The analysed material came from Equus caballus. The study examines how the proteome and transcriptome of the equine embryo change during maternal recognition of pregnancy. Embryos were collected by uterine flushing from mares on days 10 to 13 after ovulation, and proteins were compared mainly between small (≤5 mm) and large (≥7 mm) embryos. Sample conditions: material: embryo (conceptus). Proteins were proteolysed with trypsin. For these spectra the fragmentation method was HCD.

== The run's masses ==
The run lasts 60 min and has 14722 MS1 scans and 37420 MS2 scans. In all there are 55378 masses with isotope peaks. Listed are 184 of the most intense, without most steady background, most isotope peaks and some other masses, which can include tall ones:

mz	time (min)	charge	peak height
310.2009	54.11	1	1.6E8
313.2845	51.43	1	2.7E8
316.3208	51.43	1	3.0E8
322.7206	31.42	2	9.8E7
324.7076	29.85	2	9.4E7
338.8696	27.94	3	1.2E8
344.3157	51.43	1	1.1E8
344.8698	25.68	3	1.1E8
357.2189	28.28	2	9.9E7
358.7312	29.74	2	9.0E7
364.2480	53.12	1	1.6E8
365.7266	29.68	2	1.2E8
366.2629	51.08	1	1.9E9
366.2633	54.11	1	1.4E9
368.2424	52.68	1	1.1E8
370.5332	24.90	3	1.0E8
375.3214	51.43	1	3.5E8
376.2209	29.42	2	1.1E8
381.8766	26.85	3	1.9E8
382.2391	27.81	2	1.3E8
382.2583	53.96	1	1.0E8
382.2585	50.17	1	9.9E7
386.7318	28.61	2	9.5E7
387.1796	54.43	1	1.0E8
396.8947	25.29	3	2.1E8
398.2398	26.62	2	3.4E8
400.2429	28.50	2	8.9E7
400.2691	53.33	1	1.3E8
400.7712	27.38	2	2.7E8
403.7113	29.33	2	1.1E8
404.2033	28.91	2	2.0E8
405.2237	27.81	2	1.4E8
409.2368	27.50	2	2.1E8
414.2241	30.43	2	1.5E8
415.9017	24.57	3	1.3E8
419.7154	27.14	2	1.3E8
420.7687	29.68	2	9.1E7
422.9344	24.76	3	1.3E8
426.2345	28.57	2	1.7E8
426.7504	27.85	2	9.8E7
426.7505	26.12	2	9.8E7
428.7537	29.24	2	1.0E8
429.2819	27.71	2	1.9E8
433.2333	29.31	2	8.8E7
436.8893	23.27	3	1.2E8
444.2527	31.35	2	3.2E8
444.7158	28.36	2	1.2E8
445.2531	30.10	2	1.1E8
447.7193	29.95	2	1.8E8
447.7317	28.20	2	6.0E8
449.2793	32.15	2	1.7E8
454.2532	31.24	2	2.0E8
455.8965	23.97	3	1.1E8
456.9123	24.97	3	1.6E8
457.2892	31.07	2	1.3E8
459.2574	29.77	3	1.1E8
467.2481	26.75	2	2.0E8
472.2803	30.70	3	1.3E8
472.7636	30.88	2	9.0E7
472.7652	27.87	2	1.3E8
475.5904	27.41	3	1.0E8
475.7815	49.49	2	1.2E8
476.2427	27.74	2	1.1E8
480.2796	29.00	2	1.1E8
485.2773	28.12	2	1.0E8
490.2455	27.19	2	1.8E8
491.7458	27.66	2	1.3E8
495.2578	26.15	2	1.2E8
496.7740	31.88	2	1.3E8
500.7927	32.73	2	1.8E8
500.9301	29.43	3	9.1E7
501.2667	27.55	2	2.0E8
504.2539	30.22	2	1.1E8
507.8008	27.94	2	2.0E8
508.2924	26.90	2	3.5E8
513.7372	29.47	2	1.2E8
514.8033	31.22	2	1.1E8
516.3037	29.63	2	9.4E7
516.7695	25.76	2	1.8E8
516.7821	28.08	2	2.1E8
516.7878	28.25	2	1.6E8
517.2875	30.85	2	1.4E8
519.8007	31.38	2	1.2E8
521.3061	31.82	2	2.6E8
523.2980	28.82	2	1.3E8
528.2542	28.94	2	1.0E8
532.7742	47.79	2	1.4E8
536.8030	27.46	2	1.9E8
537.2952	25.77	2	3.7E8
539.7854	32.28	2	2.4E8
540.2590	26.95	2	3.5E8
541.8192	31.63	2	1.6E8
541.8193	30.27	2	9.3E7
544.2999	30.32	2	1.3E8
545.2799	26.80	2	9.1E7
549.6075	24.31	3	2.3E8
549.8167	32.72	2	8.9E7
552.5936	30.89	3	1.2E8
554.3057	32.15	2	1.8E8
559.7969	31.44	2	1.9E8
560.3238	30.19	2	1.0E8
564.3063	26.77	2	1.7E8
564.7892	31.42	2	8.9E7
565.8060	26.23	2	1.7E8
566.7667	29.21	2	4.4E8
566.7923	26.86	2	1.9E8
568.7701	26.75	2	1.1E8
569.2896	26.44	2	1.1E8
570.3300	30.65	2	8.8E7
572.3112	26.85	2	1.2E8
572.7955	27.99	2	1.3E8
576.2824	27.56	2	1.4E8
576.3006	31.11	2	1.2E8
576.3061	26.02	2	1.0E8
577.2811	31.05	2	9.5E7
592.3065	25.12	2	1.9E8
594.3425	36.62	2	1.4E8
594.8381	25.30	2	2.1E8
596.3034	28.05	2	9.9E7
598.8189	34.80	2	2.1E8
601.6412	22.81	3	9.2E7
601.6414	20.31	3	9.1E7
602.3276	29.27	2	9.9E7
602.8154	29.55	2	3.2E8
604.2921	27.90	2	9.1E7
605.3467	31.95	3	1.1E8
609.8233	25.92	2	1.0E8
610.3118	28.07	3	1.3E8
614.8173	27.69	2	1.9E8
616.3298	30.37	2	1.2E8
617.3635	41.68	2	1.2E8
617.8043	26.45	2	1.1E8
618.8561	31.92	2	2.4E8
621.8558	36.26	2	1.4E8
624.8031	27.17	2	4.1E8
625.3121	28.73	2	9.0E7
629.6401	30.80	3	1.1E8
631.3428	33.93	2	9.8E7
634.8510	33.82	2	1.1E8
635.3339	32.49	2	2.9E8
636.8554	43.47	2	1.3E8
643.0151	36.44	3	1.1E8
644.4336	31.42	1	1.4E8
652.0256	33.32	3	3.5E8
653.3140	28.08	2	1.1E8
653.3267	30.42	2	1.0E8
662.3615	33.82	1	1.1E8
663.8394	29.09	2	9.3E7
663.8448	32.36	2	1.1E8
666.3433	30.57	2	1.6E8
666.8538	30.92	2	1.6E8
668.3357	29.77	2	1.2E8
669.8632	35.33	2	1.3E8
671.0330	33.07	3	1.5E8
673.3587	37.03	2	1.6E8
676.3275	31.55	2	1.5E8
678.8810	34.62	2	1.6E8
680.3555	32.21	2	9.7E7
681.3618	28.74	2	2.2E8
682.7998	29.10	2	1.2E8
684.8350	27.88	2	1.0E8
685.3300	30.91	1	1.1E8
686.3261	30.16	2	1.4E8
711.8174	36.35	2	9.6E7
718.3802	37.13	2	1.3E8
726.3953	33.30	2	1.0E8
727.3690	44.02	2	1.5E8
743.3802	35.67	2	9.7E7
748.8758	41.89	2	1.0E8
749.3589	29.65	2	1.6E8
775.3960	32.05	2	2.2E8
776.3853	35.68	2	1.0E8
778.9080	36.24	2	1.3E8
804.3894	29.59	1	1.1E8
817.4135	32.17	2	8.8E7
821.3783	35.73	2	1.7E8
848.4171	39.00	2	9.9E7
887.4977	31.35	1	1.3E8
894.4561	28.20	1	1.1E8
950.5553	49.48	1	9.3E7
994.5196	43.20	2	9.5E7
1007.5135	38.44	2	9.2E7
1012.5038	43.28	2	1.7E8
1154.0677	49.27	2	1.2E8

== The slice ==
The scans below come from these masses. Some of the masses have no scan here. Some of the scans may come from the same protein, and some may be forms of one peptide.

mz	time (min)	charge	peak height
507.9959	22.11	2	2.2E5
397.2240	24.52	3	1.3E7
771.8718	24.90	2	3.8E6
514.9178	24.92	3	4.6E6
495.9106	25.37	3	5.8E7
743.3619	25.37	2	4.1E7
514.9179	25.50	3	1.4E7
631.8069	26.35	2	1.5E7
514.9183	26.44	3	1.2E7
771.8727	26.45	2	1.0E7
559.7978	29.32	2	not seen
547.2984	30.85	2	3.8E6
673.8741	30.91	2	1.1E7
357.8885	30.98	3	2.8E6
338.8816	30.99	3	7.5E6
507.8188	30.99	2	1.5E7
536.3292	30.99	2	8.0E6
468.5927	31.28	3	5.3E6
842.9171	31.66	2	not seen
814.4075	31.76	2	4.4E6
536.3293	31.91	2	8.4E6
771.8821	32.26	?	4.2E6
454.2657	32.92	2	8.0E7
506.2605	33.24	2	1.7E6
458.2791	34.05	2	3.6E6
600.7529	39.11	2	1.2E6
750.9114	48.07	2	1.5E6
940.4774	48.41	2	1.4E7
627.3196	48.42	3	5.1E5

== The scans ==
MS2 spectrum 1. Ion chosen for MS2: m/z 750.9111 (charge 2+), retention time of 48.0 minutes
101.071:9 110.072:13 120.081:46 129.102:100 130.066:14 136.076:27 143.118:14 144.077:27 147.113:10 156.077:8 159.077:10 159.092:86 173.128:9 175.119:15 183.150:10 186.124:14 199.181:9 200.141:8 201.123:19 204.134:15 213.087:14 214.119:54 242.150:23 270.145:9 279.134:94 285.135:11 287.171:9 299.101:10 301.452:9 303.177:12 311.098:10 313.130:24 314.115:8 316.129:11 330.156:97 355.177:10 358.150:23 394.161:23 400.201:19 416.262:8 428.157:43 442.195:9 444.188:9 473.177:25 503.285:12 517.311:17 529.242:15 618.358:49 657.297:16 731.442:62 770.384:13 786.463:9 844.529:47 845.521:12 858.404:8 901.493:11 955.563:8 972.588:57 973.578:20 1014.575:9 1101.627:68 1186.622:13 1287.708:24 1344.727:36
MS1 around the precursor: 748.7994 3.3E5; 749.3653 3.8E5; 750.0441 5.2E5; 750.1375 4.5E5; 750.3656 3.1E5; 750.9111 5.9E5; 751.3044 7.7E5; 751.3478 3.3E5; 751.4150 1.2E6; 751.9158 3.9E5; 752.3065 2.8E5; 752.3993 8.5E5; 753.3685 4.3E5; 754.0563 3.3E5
Labelled peaks: nothing assigned
Assignment: unknown

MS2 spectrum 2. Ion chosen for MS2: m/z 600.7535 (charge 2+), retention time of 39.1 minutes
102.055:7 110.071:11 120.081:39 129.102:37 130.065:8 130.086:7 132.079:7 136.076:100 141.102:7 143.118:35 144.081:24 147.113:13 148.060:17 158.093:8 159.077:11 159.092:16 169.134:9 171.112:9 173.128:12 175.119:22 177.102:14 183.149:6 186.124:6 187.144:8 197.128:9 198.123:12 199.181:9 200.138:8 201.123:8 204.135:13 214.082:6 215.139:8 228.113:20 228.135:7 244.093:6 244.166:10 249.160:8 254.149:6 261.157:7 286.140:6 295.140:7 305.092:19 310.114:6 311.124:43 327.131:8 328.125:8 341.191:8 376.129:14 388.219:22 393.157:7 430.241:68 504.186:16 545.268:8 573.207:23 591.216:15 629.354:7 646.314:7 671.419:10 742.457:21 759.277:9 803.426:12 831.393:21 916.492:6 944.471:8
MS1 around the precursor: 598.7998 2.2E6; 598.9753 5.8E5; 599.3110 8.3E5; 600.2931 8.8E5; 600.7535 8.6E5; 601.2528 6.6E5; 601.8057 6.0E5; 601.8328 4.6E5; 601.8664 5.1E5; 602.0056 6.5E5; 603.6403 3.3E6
Labelled peaks: 148.060 y1 +E | 311.124 y2 +Y | 305.092 b2 +[Carbamidomethyl]-SC[Carbamidomethyl] | 376.129 b3 +A | 504.186 b4 +Q | 591.216 b5 +S | 573.207 b5-H2O | 102.055 imm E | 136.076 imm Y | 159.092 imm W
Assignment: [Carbamidomethyl]-SC[Carbamidomethyl]AQSWIYE, 0.90
Protein: a variant or close relative of Nucleoside diphosphate kinase (NME2, A0A9L0SKQ6)

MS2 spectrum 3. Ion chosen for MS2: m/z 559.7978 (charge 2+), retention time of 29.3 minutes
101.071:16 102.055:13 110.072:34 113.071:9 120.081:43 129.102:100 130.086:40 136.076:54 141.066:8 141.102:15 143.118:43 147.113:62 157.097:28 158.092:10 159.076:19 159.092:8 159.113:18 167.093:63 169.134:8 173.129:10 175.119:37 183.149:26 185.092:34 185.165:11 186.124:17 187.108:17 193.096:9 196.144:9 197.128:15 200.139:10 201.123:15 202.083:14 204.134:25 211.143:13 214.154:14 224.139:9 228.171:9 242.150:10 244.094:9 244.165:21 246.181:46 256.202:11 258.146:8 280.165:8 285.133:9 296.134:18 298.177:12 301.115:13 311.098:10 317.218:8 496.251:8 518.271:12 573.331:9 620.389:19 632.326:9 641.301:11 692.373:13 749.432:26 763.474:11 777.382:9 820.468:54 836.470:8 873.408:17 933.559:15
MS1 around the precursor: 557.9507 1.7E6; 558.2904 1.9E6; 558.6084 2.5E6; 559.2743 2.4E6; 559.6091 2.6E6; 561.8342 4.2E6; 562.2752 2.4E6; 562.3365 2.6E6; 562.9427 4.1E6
Labelled peaks: 147.113 y1 +K | 246.181 y2 +V | 296.134 b2 +[Carbamidomethyl]-HT | 496.251 b4 +LS | 873.408 b7 +YVD | 129.102 y1-H2O | 130.086 y1-NH3 | 228.171 y2-H2O | 641.301 b5-H2O | 167.093 a1 | 110.072 imm H | 136.076 imm Y
Assignment: [Carbamidomethyl]-HTLSYVDVK, 0.30; else H[Carbamidomethyl]TLSYVDVK, 0.25; else something unlisted, 0.45
The peaks do not settle the modification site.
Protein: Succinate dehydrogenase [ubiquinone] flavoprotein subunit, mitochondrial (SDHA, A0A3Q2LMT8), if the peptide is right

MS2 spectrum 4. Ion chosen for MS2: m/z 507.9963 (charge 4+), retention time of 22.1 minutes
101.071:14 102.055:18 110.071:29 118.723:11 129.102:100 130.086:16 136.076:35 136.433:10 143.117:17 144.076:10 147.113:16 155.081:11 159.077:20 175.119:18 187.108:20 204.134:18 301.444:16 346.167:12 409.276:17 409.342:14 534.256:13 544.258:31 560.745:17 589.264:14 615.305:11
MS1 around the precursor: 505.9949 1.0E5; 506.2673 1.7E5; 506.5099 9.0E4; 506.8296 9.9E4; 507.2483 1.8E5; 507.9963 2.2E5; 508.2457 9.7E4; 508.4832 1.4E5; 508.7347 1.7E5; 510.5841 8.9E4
Labelled peaks: nothing assigned
Assignment: unassigned

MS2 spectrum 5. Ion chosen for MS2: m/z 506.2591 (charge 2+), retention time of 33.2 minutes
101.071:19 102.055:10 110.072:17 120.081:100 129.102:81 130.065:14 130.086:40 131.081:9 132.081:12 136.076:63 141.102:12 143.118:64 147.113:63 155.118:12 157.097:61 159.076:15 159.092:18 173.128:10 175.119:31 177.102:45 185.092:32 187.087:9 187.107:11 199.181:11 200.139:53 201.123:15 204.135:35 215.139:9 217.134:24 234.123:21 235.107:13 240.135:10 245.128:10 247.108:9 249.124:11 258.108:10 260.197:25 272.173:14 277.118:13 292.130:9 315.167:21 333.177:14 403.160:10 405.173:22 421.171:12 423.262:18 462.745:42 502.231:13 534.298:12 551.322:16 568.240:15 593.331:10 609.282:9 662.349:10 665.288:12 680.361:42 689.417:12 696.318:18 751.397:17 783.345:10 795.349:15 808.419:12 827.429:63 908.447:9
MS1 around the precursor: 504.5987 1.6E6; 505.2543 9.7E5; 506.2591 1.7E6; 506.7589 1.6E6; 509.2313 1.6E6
Labelled peaks: 147.113 y1 +K | 260.197 y2 +I | 423.262 y3 +Y | 551.322 y4 +Q | 680.361 y5 +E | 827.429 y6 +F | 462.745 y7 2+ +P | 185.092 b2 +SP | 129.102 y1-H2O | 130.086 y1-NH3 | 534.298 y4-NH3 | 662.349 y5-H2O | 157.097 a2 | 403.160 EQY-H2O internal | 421.171 EQY internal | 502.231 PFEQ internal | 568.240 FEQY internal | 101.071 imm Q | 102.055 imm E | 120.081 imm F | 136.076 imm Y
Assignment: SPFEQYIK, 0.99
Protein: FAM3 metabolism regulating signaling molecule C (LOC111771937, A0A9L0T3X5)

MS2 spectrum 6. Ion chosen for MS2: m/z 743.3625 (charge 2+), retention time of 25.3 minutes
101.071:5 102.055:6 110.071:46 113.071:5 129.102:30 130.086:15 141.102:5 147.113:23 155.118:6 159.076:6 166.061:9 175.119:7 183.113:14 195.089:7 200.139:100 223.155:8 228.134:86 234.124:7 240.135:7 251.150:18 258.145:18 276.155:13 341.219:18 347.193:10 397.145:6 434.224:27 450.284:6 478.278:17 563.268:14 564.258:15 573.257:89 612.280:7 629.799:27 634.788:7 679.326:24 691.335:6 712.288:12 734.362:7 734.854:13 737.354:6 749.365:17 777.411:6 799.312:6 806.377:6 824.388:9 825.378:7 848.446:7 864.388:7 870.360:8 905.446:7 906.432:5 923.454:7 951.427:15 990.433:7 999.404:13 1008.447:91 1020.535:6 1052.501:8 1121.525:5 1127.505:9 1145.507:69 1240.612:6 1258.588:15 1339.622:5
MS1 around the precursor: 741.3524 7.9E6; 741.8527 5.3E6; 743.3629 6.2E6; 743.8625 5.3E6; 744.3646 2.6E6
Labelled peaks: 147.113 y1 +K | 276.155 y2 +E | 347.193 y3 +A | 434.224 y4 +S | 563.268 y5 +E | 749.365 y7 +SV | 864.388 y8 +D | 951.427 y9 +S | 1008.447 y10 +G | 1145.507 y11 +H | 573.257 y11 2+ | 1258.588 y12 +I | 629.799 y12 2+ | 228.134 b2 +NI | 341.219 b3 +I | 478.278 b4 +H | 737.354 b7 +GSD | 824.388 b8 +S | 923.454 b9 +V | 1052.501 b10 +E | 1339.622 b13 +SAE | 129.102 y1-H2O | 130.086 y1-NH3 | 258.145 y2-H2O | 990.433 y10-H2O | 1127.505 y11-H2O | 806.377 b8-H2O | 905.446 b9-H2O | 906.432 b9-NH3 | 1121.525 b11-H2O | 200.139 a2 | 450.284 a4 | 734.362 p-H2O 2+ | 734.854 p-NH3 2+ | 159.076 SA internal | 195.089 HG internal | 223.155 IH-CO internal | 251.150 IH internal | 397.145 HGSD internal | 102.055 imm E | 110.071 imm H
Assignment: NIIHGSDSVESAEK, 0.99
Protein: a variant or close relative of Nucleoside diphosphate kinase (NME2, A0A9L0SKQ6)

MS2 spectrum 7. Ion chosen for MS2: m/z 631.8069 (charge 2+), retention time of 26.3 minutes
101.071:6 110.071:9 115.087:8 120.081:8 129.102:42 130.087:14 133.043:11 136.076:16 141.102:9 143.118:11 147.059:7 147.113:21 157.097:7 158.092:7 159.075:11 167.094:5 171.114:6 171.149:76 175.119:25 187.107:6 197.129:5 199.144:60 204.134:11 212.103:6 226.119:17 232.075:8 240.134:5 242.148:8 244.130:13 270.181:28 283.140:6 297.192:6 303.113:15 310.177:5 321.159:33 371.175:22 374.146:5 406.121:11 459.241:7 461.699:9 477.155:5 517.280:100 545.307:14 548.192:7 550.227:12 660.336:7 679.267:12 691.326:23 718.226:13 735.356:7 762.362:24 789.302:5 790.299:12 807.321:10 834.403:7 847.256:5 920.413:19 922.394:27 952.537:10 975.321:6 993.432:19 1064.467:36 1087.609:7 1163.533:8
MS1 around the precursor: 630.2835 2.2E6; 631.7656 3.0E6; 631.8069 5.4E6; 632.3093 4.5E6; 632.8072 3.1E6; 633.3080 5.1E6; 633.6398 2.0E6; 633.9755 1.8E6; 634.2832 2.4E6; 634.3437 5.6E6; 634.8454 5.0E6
Labelled peaks: 147.113 y1 +K | 550.227 y4 +GC[Carbamidomethyl]E[Carbamidomethyl] | 679.267 y5 +E | 807.321 y6 +Q | 920.413 y7 +L | 1163.533 y10 +GSV | 157.097 b2 +VG | 244.130 b3 +S | 130.087 y1-NH3 | 790.299 y6-NH3 | 226.119 b3-H2O | 129.102 a2 | 101.071 imm Q | 133.043 imm C(cam)
Assignment: VGSVLQEGC[Carbamidomethyl]E[Carbamidomethyl]K, 0.70; else something unlisted, 0.30
Protein: Succinate dehydrogenase [ubiquinone] flavoprotein subunit, mitochondrial (SDHA, A0A3Q2LMT8), if the peptide is right

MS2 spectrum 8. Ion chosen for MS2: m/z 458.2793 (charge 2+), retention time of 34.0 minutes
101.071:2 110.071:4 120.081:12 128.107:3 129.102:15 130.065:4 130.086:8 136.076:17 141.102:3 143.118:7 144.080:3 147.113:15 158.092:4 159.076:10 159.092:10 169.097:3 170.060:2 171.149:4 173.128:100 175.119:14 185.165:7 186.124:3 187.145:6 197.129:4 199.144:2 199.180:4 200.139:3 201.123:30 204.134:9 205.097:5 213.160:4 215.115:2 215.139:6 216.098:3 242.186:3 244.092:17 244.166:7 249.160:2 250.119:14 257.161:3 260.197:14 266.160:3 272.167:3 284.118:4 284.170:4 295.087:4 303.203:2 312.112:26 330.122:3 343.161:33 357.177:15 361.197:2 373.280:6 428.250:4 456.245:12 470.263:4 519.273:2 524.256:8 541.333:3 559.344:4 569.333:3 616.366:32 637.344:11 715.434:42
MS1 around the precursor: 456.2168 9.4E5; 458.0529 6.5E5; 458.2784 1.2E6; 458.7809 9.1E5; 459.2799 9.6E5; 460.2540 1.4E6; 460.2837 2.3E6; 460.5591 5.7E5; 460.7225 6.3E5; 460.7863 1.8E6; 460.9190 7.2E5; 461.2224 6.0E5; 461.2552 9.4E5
Labelled peaks: 147.113 y1 +K | 260.197 y2 +I | 373.280 y3 +I | 559.344 y4 +E[Carbamidomethyl] | 616.366 y5 +G | 715.434 y6 +V | 201.123 b2 +SL | 129.102 y1-H2O | 130.086 y1-NH3 | 242.186 y2-H2O | 541.333 y4-H2O | 173.128 a2 | 185.165 LV-CO internal | 213.160 LV internal | 216.098 GE[Carbamidomethyl]-CO internal | 244.092 GE[Carbamidomethyl] internal | 343.161 VGE[Carbamidomethyl] internal | 357.177 GE[Carbamidomethyl]I internal | 456.245 LVGE[Carbamidomethyl] internal | 470.263 GE[Carbamidomethyl]II internal
Assignment: SLVGE[Carbamidomethyl]IIK, 0.90
Protein: Nucleoside diphosphate kinase (NME2, A0A9L0SKQ6)

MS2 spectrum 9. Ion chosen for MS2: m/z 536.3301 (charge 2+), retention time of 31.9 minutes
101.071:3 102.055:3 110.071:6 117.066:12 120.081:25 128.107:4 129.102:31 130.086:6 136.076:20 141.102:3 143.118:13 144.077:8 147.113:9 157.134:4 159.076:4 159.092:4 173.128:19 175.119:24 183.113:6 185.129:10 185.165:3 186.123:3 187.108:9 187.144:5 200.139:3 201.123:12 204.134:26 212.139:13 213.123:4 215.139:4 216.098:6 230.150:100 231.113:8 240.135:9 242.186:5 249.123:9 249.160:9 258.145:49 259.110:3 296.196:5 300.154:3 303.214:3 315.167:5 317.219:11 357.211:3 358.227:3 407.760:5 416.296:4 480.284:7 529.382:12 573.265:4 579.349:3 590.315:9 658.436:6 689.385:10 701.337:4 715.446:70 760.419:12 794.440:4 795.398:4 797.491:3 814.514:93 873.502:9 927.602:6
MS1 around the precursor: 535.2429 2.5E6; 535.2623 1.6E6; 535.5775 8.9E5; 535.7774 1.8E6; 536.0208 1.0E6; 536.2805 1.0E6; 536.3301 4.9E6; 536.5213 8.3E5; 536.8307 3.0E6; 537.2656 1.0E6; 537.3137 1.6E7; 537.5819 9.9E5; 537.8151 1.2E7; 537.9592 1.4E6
Against scan 8, the neutral mass is about 156.10 Da heavier. Moved by the same mass: scan 8's y1 to 303.214 (y2 here), y2 to 416.296 (y3 here), y3 to 529.382 (y4 here), y4 to 715.446 (y6 here).
Labelled peaks: 175.119 y1 +R | 303.214 y2 +K | 416.296 y3 +I | 529.382 y4 +I | 715.446 y6 +GE | 358.227 y6 2+ | 814.514 y7 +V | 407.760 y7 2+ | 927.602 y8 +L | 258.145 b2 +[Carbamidomethyl]-SL | 357.211 b3 +V | 797.491 y7-NH3 | 240.135 b2-H2O | 117.066 a1 | 230.150 a2 | 242.186 IK internal | 300.154 GEI internal | 102.055 imm E
Assignment: [Carbamidomethyl]-SLVGEIIKR, 0.75; else something unlisted, 0.25
Protein: Nucleoside diphosphate kinase (NME2, A0A9L0SKQ6), if the peptide is right

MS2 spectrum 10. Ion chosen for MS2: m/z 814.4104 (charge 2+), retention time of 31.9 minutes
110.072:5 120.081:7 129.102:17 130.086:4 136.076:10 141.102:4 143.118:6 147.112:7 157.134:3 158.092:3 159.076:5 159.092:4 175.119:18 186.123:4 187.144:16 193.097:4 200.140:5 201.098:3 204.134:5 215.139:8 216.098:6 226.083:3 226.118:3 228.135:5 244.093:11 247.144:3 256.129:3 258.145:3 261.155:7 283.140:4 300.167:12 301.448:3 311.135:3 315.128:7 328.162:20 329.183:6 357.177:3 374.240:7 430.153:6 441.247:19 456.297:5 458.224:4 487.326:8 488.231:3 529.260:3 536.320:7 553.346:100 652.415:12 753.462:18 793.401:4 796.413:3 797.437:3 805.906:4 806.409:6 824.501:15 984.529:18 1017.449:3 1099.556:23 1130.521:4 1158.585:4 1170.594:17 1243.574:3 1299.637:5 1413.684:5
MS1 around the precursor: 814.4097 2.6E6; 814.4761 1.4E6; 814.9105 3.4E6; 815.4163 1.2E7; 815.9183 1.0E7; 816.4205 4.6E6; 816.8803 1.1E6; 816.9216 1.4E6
Labelled peaks: 175.119 y1 +R | 456.297 y4 +PAI | 553.346 y5 +P | 652.415 y6 +V | 753.462 y7 +T | 824.501 y8 +A | 984.529 y9 +C[Carbamidomethyl] | 1099.556 y10 +D | 1170.594 y11 +A | 1299.637 y12 +E | 1413.684 y13 +N | 215.139 b2 +TL | 329.183 b3 +N | 458.224 b4 +E | 529.260 b5 +A | 158.092 y1-NH3 | 536.320 y5-NH3 | 187.144 a2 | 200.140 LN-CO internal | 216.098 NE-CO internal | 226.083 NE-H2O internal | 228.135 LN internal | 244.093 NE internal | 315.128 NEA internal | 357.177 LNE internal
Assignment: TLNEADC[Carbamidomethyl]ATVPPAIR, 0.99
Protein: Succinate dehydrogenase [ubiquinone] flavoprotein subunit, mitochondrial (SDHA, A0A3Q2LMT8)

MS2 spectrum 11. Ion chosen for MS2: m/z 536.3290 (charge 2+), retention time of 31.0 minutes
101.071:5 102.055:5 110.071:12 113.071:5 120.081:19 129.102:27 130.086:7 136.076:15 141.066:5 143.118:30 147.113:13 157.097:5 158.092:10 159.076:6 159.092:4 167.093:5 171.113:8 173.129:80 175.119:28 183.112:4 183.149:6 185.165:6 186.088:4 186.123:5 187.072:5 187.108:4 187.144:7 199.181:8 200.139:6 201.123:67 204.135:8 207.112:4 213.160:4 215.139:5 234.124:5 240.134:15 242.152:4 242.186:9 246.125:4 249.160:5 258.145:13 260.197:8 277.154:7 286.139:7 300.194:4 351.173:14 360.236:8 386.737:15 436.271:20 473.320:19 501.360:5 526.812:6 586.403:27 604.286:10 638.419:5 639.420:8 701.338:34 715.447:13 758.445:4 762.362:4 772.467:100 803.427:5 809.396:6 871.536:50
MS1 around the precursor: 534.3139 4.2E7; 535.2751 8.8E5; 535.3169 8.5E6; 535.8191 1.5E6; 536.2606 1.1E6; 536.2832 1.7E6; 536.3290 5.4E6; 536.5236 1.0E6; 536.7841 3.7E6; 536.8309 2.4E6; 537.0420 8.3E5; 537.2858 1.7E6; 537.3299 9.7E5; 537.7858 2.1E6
Against scan 8, the neutral mass is about 156.10 Da heavier. The peaks in common include that scan's b2. Moved by the same mass: scan 8's y4 to 715.447 (y5 here), y5 to 772.467 (y6 here), y6 to 871.536 (y7 here).
Labelled peaks: 175.119 y1 +R | 360.236 y2 +K[Carbamidomethyl] | 473.320 y3 +I | 586.403 y4 +I | 715.447 y5 +E | 772.467 y6 +G | 386.737 y6 2+ | 871.536 y7 +V | 436.271 y7 2+ | 201.123 b2 +SL | 300.194 b3 +V | 158.092 y1-NH3 | 183.112 b2-H2O | 173.129 a2 | 129.102 VG-CO internal | 157.097 VG internal | 159.076 GE-CO internal | 185.165 LV-CO internal | 187.072 GE internal | 213.160 LV internal | 286.139 VGE internal | 102.055 imm E
Assignment: SLVGEIIK[Carbamidomethyl]R, 0.90
Protein: Nucleoside diphosphate kinase (NME2, A0A9L0SKQ6)

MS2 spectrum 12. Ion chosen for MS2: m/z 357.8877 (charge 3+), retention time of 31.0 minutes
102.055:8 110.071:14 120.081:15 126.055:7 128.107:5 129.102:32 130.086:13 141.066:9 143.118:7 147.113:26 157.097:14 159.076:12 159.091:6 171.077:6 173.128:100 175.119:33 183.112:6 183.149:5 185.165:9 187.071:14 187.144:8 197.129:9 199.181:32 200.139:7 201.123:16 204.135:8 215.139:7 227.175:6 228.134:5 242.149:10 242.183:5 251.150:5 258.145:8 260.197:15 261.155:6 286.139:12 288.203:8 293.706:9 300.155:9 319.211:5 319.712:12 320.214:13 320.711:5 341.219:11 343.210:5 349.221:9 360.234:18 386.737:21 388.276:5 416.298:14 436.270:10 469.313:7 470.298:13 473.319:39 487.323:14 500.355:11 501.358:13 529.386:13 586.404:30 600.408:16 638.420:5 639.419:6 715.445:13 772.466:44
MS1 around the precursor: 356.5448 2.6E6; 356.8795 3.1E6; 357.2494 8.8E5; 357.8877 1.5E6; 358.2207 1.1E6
Same neutral mass as scan 11, at another charge and at about the same time. The peaks in common include that scan's y1, y2, y3, y4, y5, y6, y6 2+ and y7 2+.
Labelled peaks: 175.119 y1 +R | 360.234 y2 +K[Carbamidomethyl] | 473.319 y3 +I | 586.404 y4 +I | 293.706 y4 2+ | 715.445 y5 +E | 772.466 y6 +G | 386.737 y6 2+ | 436.270 y7 2+ +V | 201.123 b2 +SL | 343.210 y2-NH3 | 349.221 y5-H2O 2+ | 183.112 b2-H2O | 173.128 a2 | 129.102 VG-CO internal | 157.097 VG internal | 159.076 GE-CO internal | 187.071 GE internal | 199.181 II-CO internal | 227.175 II internal | 286.139 VGE internal | 300.155 GEI internal | 102.055 imm E
Assignment: SLVGEIIK[Carbamidomethyl]R, 0.75; else something unlisted, 0.25
Protein: Nucleoside diphosphate kinase (NME2, A0A9L0SKQ6), if the peptide is right

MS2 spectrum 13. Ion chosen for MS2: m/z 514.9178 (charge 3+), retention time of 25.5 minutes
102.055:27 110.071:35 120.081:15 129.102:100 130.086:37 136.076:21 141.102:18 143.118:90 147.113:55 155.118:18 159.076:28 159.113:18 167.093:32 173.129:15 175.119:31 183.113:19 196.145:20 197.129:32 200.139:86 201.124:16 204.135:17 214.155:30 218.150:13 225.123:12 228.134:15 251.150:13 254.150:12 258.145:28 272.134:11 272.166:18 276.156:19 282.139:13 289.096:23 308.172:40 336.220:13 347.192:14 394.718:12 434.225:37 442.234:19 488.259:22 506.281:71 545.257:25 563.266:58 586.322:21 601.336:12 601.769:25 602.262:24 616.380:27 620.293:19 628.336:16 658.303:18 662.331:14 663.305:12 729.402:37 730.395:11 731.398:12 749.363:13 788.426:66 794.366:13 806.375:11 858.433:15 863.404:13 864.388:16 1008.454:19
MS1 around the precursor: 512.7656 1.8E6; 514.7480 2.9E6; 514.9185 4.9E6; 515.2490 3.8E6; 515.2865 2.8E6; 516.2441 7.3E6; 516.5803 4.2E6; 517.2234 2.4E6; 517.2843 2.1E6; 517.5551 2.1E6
Compared with scan 6, the neutral mass is about 57.02 Da heavier. Recurring here: that scan's y1, y2, y3, y4, y5, y7, y8 and y10. Moved by the same mass, divided by the ion's charge: that scan's b7 to 794.366, y11 2+ to 601.769, y12 2+ to 658.303.
Labelled peaks: 147.113 y1 +K | 276.156 y2 +E | 347.192 y3 +A | 434.225 y4 +S | 563.266 y5 +E | 282.139 y5 2+ | 662.331 y6 +V | 749.363 y7 +S | 864.388 y8 +D | 1008.454 y10 +GS | 601.769 y11 2+ +H[Carbamidomethyl] | 658.303 y12 2+ +I | 228.134 b2 +NI | 794.366 b7 | 129.102 y1-H2O | 130.086 y1-NH3 | 258.145 y2-H2O | 545.257 y5-H2O | 863.404 b8-H2O | 200.139 a2 | 102.055 imm E | 110.071 imm H
Assignment: NIIH[Carbamidomethyl]GSDSVESAEK, 0.65; else NIIHGSD[Carbamidomethyl]SVESAEK, 0.05; else something unlisted, 0.30
The peaks do not settle the modification site.
Protein: a variant or close relative of Nucleoside diphosphate kinase (NME2, A0A9L0SKQ6), if the peptide is right

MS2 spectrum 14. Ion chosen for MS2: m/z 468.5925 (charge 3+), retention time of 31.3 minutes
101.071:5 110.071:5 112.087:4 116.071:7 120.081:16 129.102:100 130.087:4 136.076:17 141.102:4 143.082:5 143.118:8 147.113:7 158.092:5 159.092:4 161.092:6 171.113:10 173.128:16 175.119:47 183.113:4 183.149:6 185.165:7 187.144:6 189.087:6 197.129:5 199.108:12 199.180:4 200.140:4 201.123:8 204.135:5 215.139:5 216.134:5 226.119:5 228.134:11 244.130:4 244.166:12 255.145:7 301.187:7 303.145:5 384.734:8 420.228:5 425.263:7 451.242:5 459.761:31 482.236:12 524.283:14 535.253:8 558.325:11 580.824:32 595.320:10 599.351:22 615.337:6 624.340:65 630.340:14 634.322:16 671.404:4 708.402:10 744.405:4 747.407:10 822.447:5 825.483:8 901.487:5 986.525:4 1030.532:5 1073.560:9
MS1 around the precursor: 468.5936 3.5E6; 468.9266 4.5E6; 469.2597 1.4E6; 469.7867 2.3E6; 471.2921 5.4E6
Labelled peaks: 175.119 y1 +R | 599.351 y5 | 459.761 y7 2+ +YR | 524.283 y8 2+ +E | 580.824 y9 2+ +L | 624.340 y10 2+ +S | 244.130 b2 +[Carbamidomethyl]-VS | 158.092 y1-NH3 | 901.487 y7-NH3 | 1030.532 y8-NH3 | 226.119 b2-H2O | 129.102 a1 | 216.134 a2 | 173.128 SL-CO internal | 183.113 SL-H2O internal | 197.129 PV internal | 201.123 SL internal | 112.087 imm R-NH3 | 136.076 imm Y
Assignment: [Carbamidomethyl]-VSLEYRPVIDR, 0.90
Protein: Succinate dehydrogenase [ubiquinone] flavoprotein subunit, mitochondrial (SDHA, A0A3Q2LMT8)

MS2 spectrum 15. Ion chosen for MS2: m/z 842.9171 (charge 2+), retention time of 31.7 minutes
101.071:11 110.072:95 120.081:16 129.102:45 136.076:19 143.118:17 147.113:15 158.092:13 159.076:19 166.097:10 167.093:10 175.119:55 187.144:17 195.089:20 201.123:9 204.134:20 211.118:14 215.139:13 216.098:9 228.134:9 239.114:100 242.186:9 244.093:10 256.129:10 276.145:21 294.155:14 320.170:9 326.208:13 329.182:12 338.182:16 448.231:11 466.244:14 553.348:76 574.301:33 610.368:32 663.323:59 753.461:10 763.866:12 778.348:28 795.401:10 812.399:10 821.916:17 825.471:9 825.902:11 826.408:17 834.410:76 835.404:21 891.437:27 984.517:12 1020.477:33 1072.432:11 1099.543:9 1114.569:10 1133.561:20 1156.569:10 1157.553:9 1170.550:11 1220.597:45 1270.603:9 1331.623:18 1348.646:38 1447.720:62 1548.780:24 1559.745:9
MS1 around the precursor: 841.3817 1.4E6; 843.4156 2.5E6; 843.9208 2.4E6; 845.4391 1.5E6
Labelled peaks: 175.119 y1 +R | 553.348 y5 | 753.461 y7 +TV | 1156.569 y10 +D[Carbamidomethyl]C[Carbamidomethyl]A | 215.139 b2 +TL | 329.182 b3 +N | 158.092 y1-NH3 | 187.144 a2 | 834.410 p-NH3 2+
Assignment: TLNEAD[Carbamidomethyl]C[Carbamidomethyl]ATVPPAIR, 0.45; else TLNE[Carbamidomethyl]ADC[Carbamidomethyl]ATVPPAIR, 0.25; else something unlisted, 0.30
The peaks do not settle the modification site.
Protein: Succinate dehydrogenase [ubiquinone] flavoprotein subunit, mitochondrial (SDHA, A0A3Q2LMT8), if the peptide is right

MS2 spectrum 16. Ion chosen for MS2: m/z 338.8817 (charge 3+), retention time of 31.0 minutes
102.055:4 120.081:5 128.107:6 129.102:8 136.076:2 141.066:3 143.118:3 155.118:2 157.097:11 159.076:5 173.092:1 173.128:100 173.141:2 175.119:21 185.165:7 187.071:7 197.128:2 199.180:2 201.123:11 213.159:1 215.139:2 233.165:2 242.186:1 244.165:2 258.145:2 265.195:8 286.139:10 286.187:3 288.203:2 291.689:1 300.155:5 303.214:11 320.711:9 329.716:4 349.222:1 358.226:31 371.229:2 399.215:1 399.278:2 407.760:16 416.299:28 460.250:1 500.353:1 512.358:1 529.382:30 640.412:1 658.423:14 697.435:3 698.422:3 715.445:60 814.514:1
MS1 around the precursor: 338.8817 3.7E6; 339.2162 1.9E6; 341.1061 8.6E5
Compared with scan 11, this peptide measures about 57.02 Da lighter. The peaks in common include scan 11's b2 and y1. Shifted by that mass: that scan's y2 to 303.214, y3 to 416.299, y4 to 529.382, y5 to 658.423, y6 to 715.445.
Labelled peaks: 175.119 y1 +R | 303.214 y2 +K | 416.299 y3 +I | 529.382 y4 +I | 265.195 y4 2+ | 658.423 y5 +E | 329.716 y5 2+ | 715.445 y6 +G | 358.226 y6 2+ | 814.514 y7 +V | 407.760 y7 2+ | 201.123 b2 +SL | 286.187 y2-NH3 | 512.358 y4-NH3 | 640.412 y5-H2O | 320.711 y5-H2O 2+ | 697.435 y6-H2O | 698.422 y6-NH3 | 349.222 y6-H2O 2+ | 173.128 a2 | 129.102 VG-CO internal | 157.097 VG internal | 159.076 GE-CO internal | 185.165 LV-CO internal | 187.071 GE internal | 213.159 LV internal | 242.186 IK internal | 286.139 VGE internal | 300.155 GEI internal | 102.055 imm E
Assignment: SLVGEIIKR, 0.99
Protein: Nucleoside diphosphate kinase (NME2, A0A9L0SKQ6)

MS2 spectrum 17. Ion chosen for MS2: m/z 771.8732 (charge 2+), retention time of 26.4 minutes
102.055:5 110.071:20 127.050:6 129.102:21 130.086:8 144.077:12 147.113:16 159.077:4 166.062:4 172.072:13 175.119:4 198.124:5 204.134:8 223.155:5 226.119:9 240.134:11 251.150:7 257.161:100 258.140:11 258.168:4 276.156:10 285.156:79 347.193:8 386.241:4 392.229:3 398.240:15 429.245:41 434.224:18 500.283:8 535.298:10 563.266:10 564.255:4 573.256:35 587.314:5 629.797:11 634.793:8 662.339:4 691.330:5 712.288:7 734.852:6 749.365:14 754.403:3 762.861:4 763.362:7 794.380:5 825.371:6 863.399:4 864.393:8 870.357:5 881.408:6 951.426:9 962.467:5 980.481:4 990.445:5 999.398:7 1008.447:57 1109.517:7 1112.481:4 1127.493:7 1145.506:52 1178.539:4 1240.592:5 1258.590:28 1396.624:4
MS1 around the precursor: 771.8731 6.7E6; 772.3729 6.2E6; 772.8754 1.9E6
Relative to scan 6, the neutral mass is about 57.02 Da heavier. The peaks in common include that scan's y7, y8, y9, y10, y11, y11 2+, y12 and y12 2+. Moved by the same mass: scan 6's b2 to 285.156, b3 to 398.240, b4 to 535.298, b7 to 794.380, b8 to 881.408.
Labelled peaks: 147.113 y1 +K | 276.156 y2 +E | 347.193 y3 +A | 434.224 y4 +S | 563.266 y5 +E | 662.339 y6 +V | 749.365 y7 +S | 864.393 y8 +D | 951.426 y9 +S | 1008.447 y10 +G | 1145.506 y11 +H | 573.256 y11 2+ | 1258.590 y12 +I | 629.797 y12 2+ | 172.072 b1 +[Carbamidomethyl]-N | 285.156 b2 +I | 398.240 b3 +I | 535.298 b4 +H | 794.380 b7 +GSD | 881.408 b8 +S | 980.481 b9 +V | 1109.517 b10 +E | 1396.624 b13 +SAE | 129.102 y1-H2O | 130.086 y1-NH3 | 990.445 y10-H2O | 1127.493 y11-H2O | 564.255 y11-H2O 2+ | 863.399 b8-H2O | 962.467 b9-H2O | 1178.539 b11-H2O | 144.077 a1 | 257.161 a2 | 762.861 p-H2O 2+ | 763.362 p-NH3 2+ | 159.077 SA internal | 223.155 IH-CO internal | 251.150 IH internal | 102.055 imm E | 110.071 imm H
Assignment: [Carbamidomethyl]-NIIHGSDSVESAEK, 0.90
Protein: a variant or close relative of Nucleoside diphosphate kinase (NME2, A0A9L0SKQ6)

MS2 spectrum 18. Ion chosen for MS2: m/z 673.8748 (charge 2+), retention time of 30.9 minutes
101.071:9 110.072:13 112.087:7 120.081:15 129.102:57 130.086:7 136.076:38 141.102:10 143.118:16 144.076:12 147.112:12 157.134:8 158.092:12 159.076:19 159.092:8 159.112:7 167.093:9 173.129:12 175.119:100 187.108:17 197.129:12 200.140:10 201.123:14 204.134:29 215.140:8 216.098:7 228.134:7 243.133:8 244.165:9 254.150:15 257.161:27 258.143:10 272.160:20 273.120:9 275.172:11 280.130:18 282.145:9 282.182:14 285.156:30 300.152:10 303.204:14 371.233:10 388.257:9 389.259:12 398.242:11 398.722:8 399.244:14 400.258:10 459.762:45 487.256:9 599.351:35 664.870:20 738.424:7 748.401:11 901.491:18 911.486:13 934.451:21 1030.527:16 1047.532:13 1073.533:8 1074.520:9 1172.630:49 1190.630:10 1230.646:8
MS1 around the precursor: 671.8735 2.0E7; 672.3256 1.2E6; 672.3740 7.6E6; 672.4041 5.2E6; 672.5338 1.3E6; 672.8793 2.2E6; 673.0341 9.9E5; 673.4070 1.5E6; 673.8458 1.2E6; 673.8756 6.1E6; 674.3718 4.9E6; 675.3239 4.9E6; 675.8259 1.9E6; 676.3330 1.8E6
Against scan 14, the neutral mass is about 57.02 Da lighter. The peaks in common include that scan's y1, y5 and y7 2+. Moved by the same mass: that scan's b2 to 187.108.
Labelled peaks: 175.119 y1 +R | 599.351 y5 | 459.762 y7 2+ +YR | 187.108 b2 +VS | 748.401 b6 | 1172.630 b10 | 158.092 y1-NH3 | 273.120 y2-NH3 | 738.424 y6-NH3 | 901.491 y7-NH3 | 1030.527 y8-NH3 | 1230.646 y10-NH3 | 282.182 b3-H2O | 159.112 a2 | 664.870 p-H2O 2+ | 112.087 imm R-NH3 | 136.076 imm Y
Assignment: VSLEYRPVIDR, 0.90
Protein: Succinate dehydrogenase [ubiquinone] flavoprotein subunit, mitochondrial (SDHA, A0A3Q2LMT8)

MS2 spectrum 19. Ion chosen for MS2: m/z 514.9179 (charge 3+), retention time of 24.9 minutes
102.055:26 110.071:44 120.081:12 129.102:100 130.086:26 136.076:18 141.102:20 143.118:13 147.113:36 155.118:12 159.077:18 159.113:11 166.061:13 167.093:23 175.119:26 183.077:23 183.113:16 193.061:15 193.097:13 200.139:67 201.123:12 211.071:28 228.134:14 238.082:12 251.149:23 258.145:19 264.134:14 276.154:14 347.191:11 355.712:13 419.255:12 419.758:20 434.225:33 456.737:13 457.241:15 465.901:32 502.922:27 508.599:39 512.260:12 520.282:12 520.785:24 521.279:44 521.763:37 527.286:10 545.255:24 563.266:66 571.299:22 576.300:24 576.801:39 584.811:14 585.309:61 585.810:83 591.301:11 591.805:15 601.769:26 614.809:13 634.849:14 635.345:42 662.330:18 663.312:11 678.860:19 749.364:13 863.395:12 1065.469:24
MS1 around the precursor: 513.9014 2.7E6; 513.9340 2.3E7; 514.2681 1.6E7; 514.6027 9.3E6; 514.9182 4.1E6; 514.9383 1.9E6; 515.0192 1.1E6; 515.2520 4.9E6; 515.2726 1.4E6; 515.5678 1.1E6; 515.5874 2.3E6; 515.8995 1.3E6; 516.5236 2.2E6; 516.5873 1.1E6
Same neutral mass as scan 17, at another charge, but 2 min earlier. A modification may sit on another residue here, which would move the fragments between the two sites. Shared peaks include scan 17's y1, y2, y3, y4, y5, y6 and y7.
Labelled peaks: 147.113 y1 +K | 276.154 y2 +E | 347.191 y3 +A | 434.225 y4 +S | 563.266 y5 +E | 662.330 y6 +V | 749.364 y7 +S | 1065.469 y10 +GSD[Carbamidomethyl] | 601.769 y11 2+ +H | 228.134 b2 +NI | 129.102 y1-H2O | 130.086 y1-NH3 | 258.145 y2-H2O | 545.255 y5-H2O | 863.395 b8-H2O | 200.139 a2 | 102.055 imm E | 110.071 imm H
Assignment: NIIHGSD[Carbamidomethyl]SVESAEK, 0.65; else NIIH[Carbamidomethyl]GSDSVESAEK, 0.05; else something unlisted, 0.30
The peaks do not settle the modification site.
Protein: a variant or close relative of Nucleoside diphosphate kinase (NME2, A0A9L0SKQ6), if the peptide is right

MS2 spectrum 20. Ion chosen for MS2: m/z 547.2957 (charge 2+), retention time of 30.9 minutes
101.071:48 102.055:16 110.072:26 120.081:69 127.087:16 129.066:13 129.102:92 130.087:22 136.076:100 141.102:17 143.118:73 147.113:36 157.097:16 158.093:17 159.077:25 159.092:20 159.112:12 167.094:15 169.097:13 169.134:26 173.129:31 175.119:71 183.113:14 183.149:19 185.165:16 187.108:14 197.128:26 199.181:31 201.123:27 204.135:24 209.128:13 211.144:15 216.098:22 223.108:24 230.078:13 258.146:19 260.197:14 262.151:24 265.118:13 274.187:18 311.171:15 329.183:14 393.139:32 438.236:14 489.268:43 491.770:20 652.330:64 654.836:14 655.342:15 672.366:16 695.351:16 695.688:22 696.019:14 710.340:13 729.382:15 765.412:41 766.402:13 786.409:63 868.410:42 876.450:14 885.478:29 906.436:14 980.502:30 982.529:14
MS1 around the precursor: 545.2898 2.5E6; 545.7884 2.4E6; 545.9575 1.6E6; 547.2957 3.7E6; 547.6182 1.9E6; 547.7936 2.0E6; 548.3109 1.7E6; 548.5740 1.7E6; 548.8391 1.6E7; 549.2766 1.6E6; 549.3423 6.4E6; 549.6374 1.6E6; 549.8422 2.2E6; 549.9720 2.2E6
Labelled peaks: 147.113 y1 +K | 260.197 y2 +L | 489.268 y4 +GD[Carbamidomethyl] | 652.330 y5 +Y | 765.412 y6 +L | 980.502 y8 +SQ | 201.123 b2 +IS | 329.183 b3 +Q | 129.102 y1-H2O | 130.087 y1-NH3 | 876.450 y7-NH3 | 438.236 y7-H2O 2+ | 183.113 b2-H2O | 311.171 b3-H2O | 173.129 a2 | 393.139 YGD[Carbamidomethyl] internal | 101.071 imm Q | 136.076 imm Y
Assignment: ISQLYGD[Carbamidomethyl]LK, 0.75; else something unlisted, 0.25
Protein: Succinate dehydrogenase [ubiquinone] flavoprotein subunit, mitochondrial (SDHA, A0A3Q2LMT8), if the peptide is right

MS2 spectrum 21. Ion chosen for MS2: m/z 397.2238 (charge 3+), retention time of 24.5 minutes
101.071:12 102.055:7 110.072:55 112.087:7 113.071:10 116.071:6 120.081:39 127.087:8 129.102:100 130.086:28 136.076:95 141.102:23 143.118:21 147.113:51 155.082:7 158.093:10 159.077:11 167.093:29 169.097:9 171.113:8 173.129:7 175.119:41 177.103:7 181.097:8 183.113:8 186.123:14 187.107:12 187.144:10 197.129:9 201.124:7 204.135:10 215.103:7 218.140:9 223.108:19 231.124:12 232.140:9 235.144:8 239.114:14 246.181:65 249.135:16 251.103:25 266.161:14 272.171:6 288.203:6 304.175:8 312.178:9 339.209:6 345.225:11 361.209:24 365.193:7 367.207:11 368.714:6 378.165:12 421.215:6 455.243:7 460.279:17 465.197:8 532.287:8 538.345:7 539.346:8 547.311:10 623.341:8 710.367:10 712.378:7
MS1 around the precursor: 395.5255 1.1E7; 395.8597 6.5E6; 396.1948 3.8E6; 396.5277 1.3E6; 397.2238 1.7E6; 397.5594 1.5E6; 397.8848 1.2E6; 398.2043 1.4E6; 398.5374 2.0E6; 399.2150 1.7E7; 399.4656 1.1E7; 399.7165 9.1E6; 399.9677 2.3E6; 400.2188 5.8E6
Labelled peaks: 147.113 y1 +K | 246.181 y2 +V | 361.209 y3 +D | 460.279 y4 +V | 623.341 y5 +Y | 312.178 y5 2+ | 710.367 y6 +S | 266.161 b2 +KH | 367.207 b3 +T | 129.102 y1-H2O | 130.086 y1-NH3 | 249.135 b2-NH3 | 232.140 b4-NH3 2+ | 712.378 b6-H2O | 339.209 a3 | 378.165 YVD internal | 465.197 SYVD internal | 110.072 imm H | 136.076 imm Y
Assignment: KHTLSYVDVK, 0.99
Protein: Succinate dehydrogenase [ubiquinone] flavoprotein subunit, mitochondrial (SDHA, A0A3Q2LMT8)

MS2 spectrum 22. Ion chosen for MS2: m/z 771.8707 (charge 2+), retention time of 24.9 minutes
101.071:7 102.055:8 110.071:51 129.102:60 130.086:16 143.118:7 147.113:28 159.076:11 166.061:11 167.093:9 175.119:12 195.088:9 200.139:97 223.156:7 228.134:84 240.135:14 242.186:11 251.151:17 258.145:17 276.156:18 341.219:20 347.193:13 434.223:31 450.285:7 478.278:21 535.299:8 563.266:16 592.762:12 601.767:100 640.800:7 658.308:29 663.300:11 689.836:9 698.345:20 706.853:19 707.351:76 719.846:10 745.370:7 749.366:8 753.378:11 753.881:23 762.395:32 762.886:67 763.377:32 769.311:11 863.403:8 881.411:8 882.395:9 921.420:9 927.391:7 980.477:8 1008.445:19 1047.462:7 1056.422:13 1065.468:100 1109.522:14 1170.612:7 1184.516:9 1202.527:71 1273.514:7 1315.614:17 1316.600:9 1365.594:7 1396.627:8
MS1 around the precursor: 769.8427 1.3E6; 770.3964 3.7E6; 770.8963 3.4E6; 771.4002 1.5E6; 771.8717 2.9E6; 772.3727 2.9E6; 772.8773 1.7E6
Same precursor as scan 17, but 2 min earlier. A modification may sit on another residue here, which would move the fragments between the two sites. The peaks in common include that scan's b10, b13, y1, y2, y3, y4, y5 and y7.
Labelled peaks: 147.113 y1 +K | 276.156 y2 +E | 347.193 y3 +A | 434.223 y4 +S | 563.266 y5 +E | 749.366 y7 +SV | 921.420 y8 +D[Carbamidomethyl] | 1008.445 y9 +S | 1065.468 y10 +G | 1202.527 y11 +H | 601.767 y11 2+ | 1315.614 y12 +I | 658.308 y12 2+ | 228.134 b2 +NI | 341.219 b3 +I | 478.278 b4 +H | 535.299 b5 +G | 881.411 b8 +SD[Carbamidomethyl]S | 980.477 b9 +V | 1109.522 b10 +E | 1396.627 b13 +SAE | 129.102 y1-H2O | 130.086 y1-NH3 | 258.145 y2-H2O | 1047.462 y10-H2O | 1184.516 y11-H2O | 592.762 y11-H2O 2+ | 863.403 b8-H2O | 200.139 a2 | 450.285 a4 | 159.076 SA internal | 167.093 HG-CO internal | 195.088 HG internal | 223.156 IH-CO internal | 251.151 IH internal | 102.055 imm E | 110.071 imm H
Assignment: NIIHGSD[Carbamidomethyl]SVESAEK, 0.90
Protein: a variant or close relative of Nucleoside diphosphate kinase (NME2, A0A9L0SKQ6)

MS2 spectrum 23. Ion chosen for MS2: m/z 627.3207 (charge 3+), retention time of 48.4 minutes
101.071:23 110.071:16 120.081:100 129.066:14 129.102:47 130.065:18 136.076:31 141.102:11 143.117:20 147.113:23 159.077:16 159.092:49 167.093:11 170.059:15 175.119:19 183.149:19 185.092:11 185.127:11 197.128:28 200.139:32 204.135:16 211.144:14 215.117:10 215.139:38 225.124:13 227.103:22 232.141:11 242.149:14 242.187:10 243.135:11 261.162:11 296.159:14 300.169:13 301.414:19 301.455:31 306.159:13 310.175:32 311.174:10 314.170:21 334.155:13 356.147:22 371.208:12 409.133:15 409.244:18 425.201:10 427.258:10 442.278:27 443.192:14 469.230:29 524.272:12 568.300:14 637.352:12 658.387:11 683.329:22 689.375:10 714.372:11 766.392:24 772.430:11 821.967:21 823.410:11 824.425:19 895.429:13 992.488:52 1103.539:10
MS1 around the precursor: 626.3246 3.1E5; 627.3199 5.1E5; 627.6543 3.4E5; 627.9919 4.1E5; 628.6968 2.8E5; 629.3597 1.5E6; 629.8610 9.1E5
Labelled peaks: 147.113 y1 +K | 310.175 y2 +Y | 425.201 y3 +D | 524.272 y4 +V | 637.352 y5 +L | 766.392 y6 +E | 895.429 y7 +E | 992.488 y8 +P | 243.135 b2 +EI | 314.170 b3 +A | 427.258 b4 +L | 129.102 y1-H2O | 1103.539 y9-NH3 | 225.124 b2-H2O | 296.159 b3-H2O | 409.244 b4-H2O | 215.139 a2 | 356.147 PEE internal | 371.208 ALW internal | 469.230 PEEL internal | 568.300 PEELV internal | 101.071 imm Q | 120.081 imm F | 136.076 imm Y | 159.092 imm W
Assignment: EIALWFQPEELVDYK, 0.99
Protein: a variant or close relative of Nucleoside diphosphate kinase (NME2, A0A9L0SKQ6)

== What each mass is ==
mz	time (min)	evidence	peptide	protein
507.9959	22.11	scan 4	unknown	-
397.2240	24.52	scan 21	KHTLSYVDVK	SDHA
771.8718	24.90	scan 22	NIIHGSD[Carbamidomethyl]SVESAEK	a variant or close relative of NME2
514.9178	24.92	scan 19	NIIHGSD[Carbamidomethyl]SVESAEK (uncertain)	a variant or close relative of NME2, if the peptide is right
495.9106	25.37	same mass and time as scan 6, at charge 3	NIIHGSDSVESAEK	a variant or close relative of NME2
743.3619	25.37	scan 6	NIIHGSDSVESAEK	a variant or close relative of NME2
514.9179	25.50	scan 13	NIIH[Carbamidomethyl]GSDSVESAEK (uncertain)	a variant or close relative of NME2, if the peptide is right
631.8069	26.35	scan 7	VGSVLQEGC[Carbamidomethyl]E[Carbamidomethyl]K (uncertain)	SDHA, if the peptide is right
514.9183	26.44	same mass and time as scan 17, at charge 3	[Carbamidomethyl]-NIIHGSDSVESAEK	a variant or close relative of NME2
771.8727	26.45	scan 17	[Carbamidomethyl]-NIIHGSDSVESAEK	a variant or close relative of NME2
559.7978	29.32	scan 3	[Carbamidomethyl]-HTLSYVDVK (only a guess)	SDHA, if the peptide is right
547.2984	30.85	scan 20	ISQLYGD[Carbamidomethyl]LK (uncertain)	SDHA, if the peptide is right
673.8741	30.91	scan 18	VSLEYRPVIDR	SDHA
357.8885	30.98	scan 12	SLVGEIIK[Carbamidomethyl]R (uncertain)	NME2, if the peptide is right
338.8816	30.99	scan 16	SLVGEIIKR	NME2
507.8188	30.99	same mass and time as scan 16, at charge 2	SLVGEIIKR	NME2
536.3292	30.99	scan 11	SLVGEIIK[Carbamidomethyl]R	NME2
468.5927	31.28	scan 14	[Carbamidomethyl]-VSLEYRPVIDR	SDHA
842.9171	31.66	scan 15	TLNEAD[Carbamidomethyl]C[Carbamidomethyl]ATVPPAIR (only a guess)	SDHA, if the peptide is right
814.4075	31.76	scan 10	TLNEADC[Carbamidomethyl]ATVPPAIR	SDHA
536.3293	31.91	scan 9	[Carbamidomethyl]-SLVGEIIKR (uncertain)	NME2, if the peptide is right
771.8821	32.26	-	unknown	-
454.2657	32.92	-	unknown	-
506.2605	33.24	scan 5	SPFEQYIK	FAM3 metabolism regulating signaling molecule C (A0A9L0T3X5)
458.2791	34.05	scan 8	SLVGE[Carbamidomethyl]IIK	NME2
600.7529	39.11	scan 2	[Carbamidomethyl]-SC[Carbamidomethyl]AQSWIYE	a variant or close relative of NME2
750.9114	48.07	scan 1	unknown	-
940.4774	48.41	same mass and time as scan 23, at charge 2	EIALWFQPEELVDYK	a variant or close relative of NME2
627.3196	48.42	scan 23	EIALWFQPEELVDYK	a variant or close relative of NME2

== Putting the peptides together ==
- Scans 2, 6, 8, 11, 16, 17, 22 and 23: 5 peptides of Nucleoside diphosphate kinase (NME2, A0A9L0SKQ6) or of its close relatives. Scans 9, 12, 13 and 19 may belong here too.
- Scans 10, 14, 18 and 21: 3 peptides of Succinate dehydrogenase [ubiquinone] flavoprotein subunit, mitochondrial (SDHA, A0A3Q2LMT8). These scans cover residues 641-650 and 654-679 of its 681 residues. Scans 3, 7, 15 and 20 may belong here too.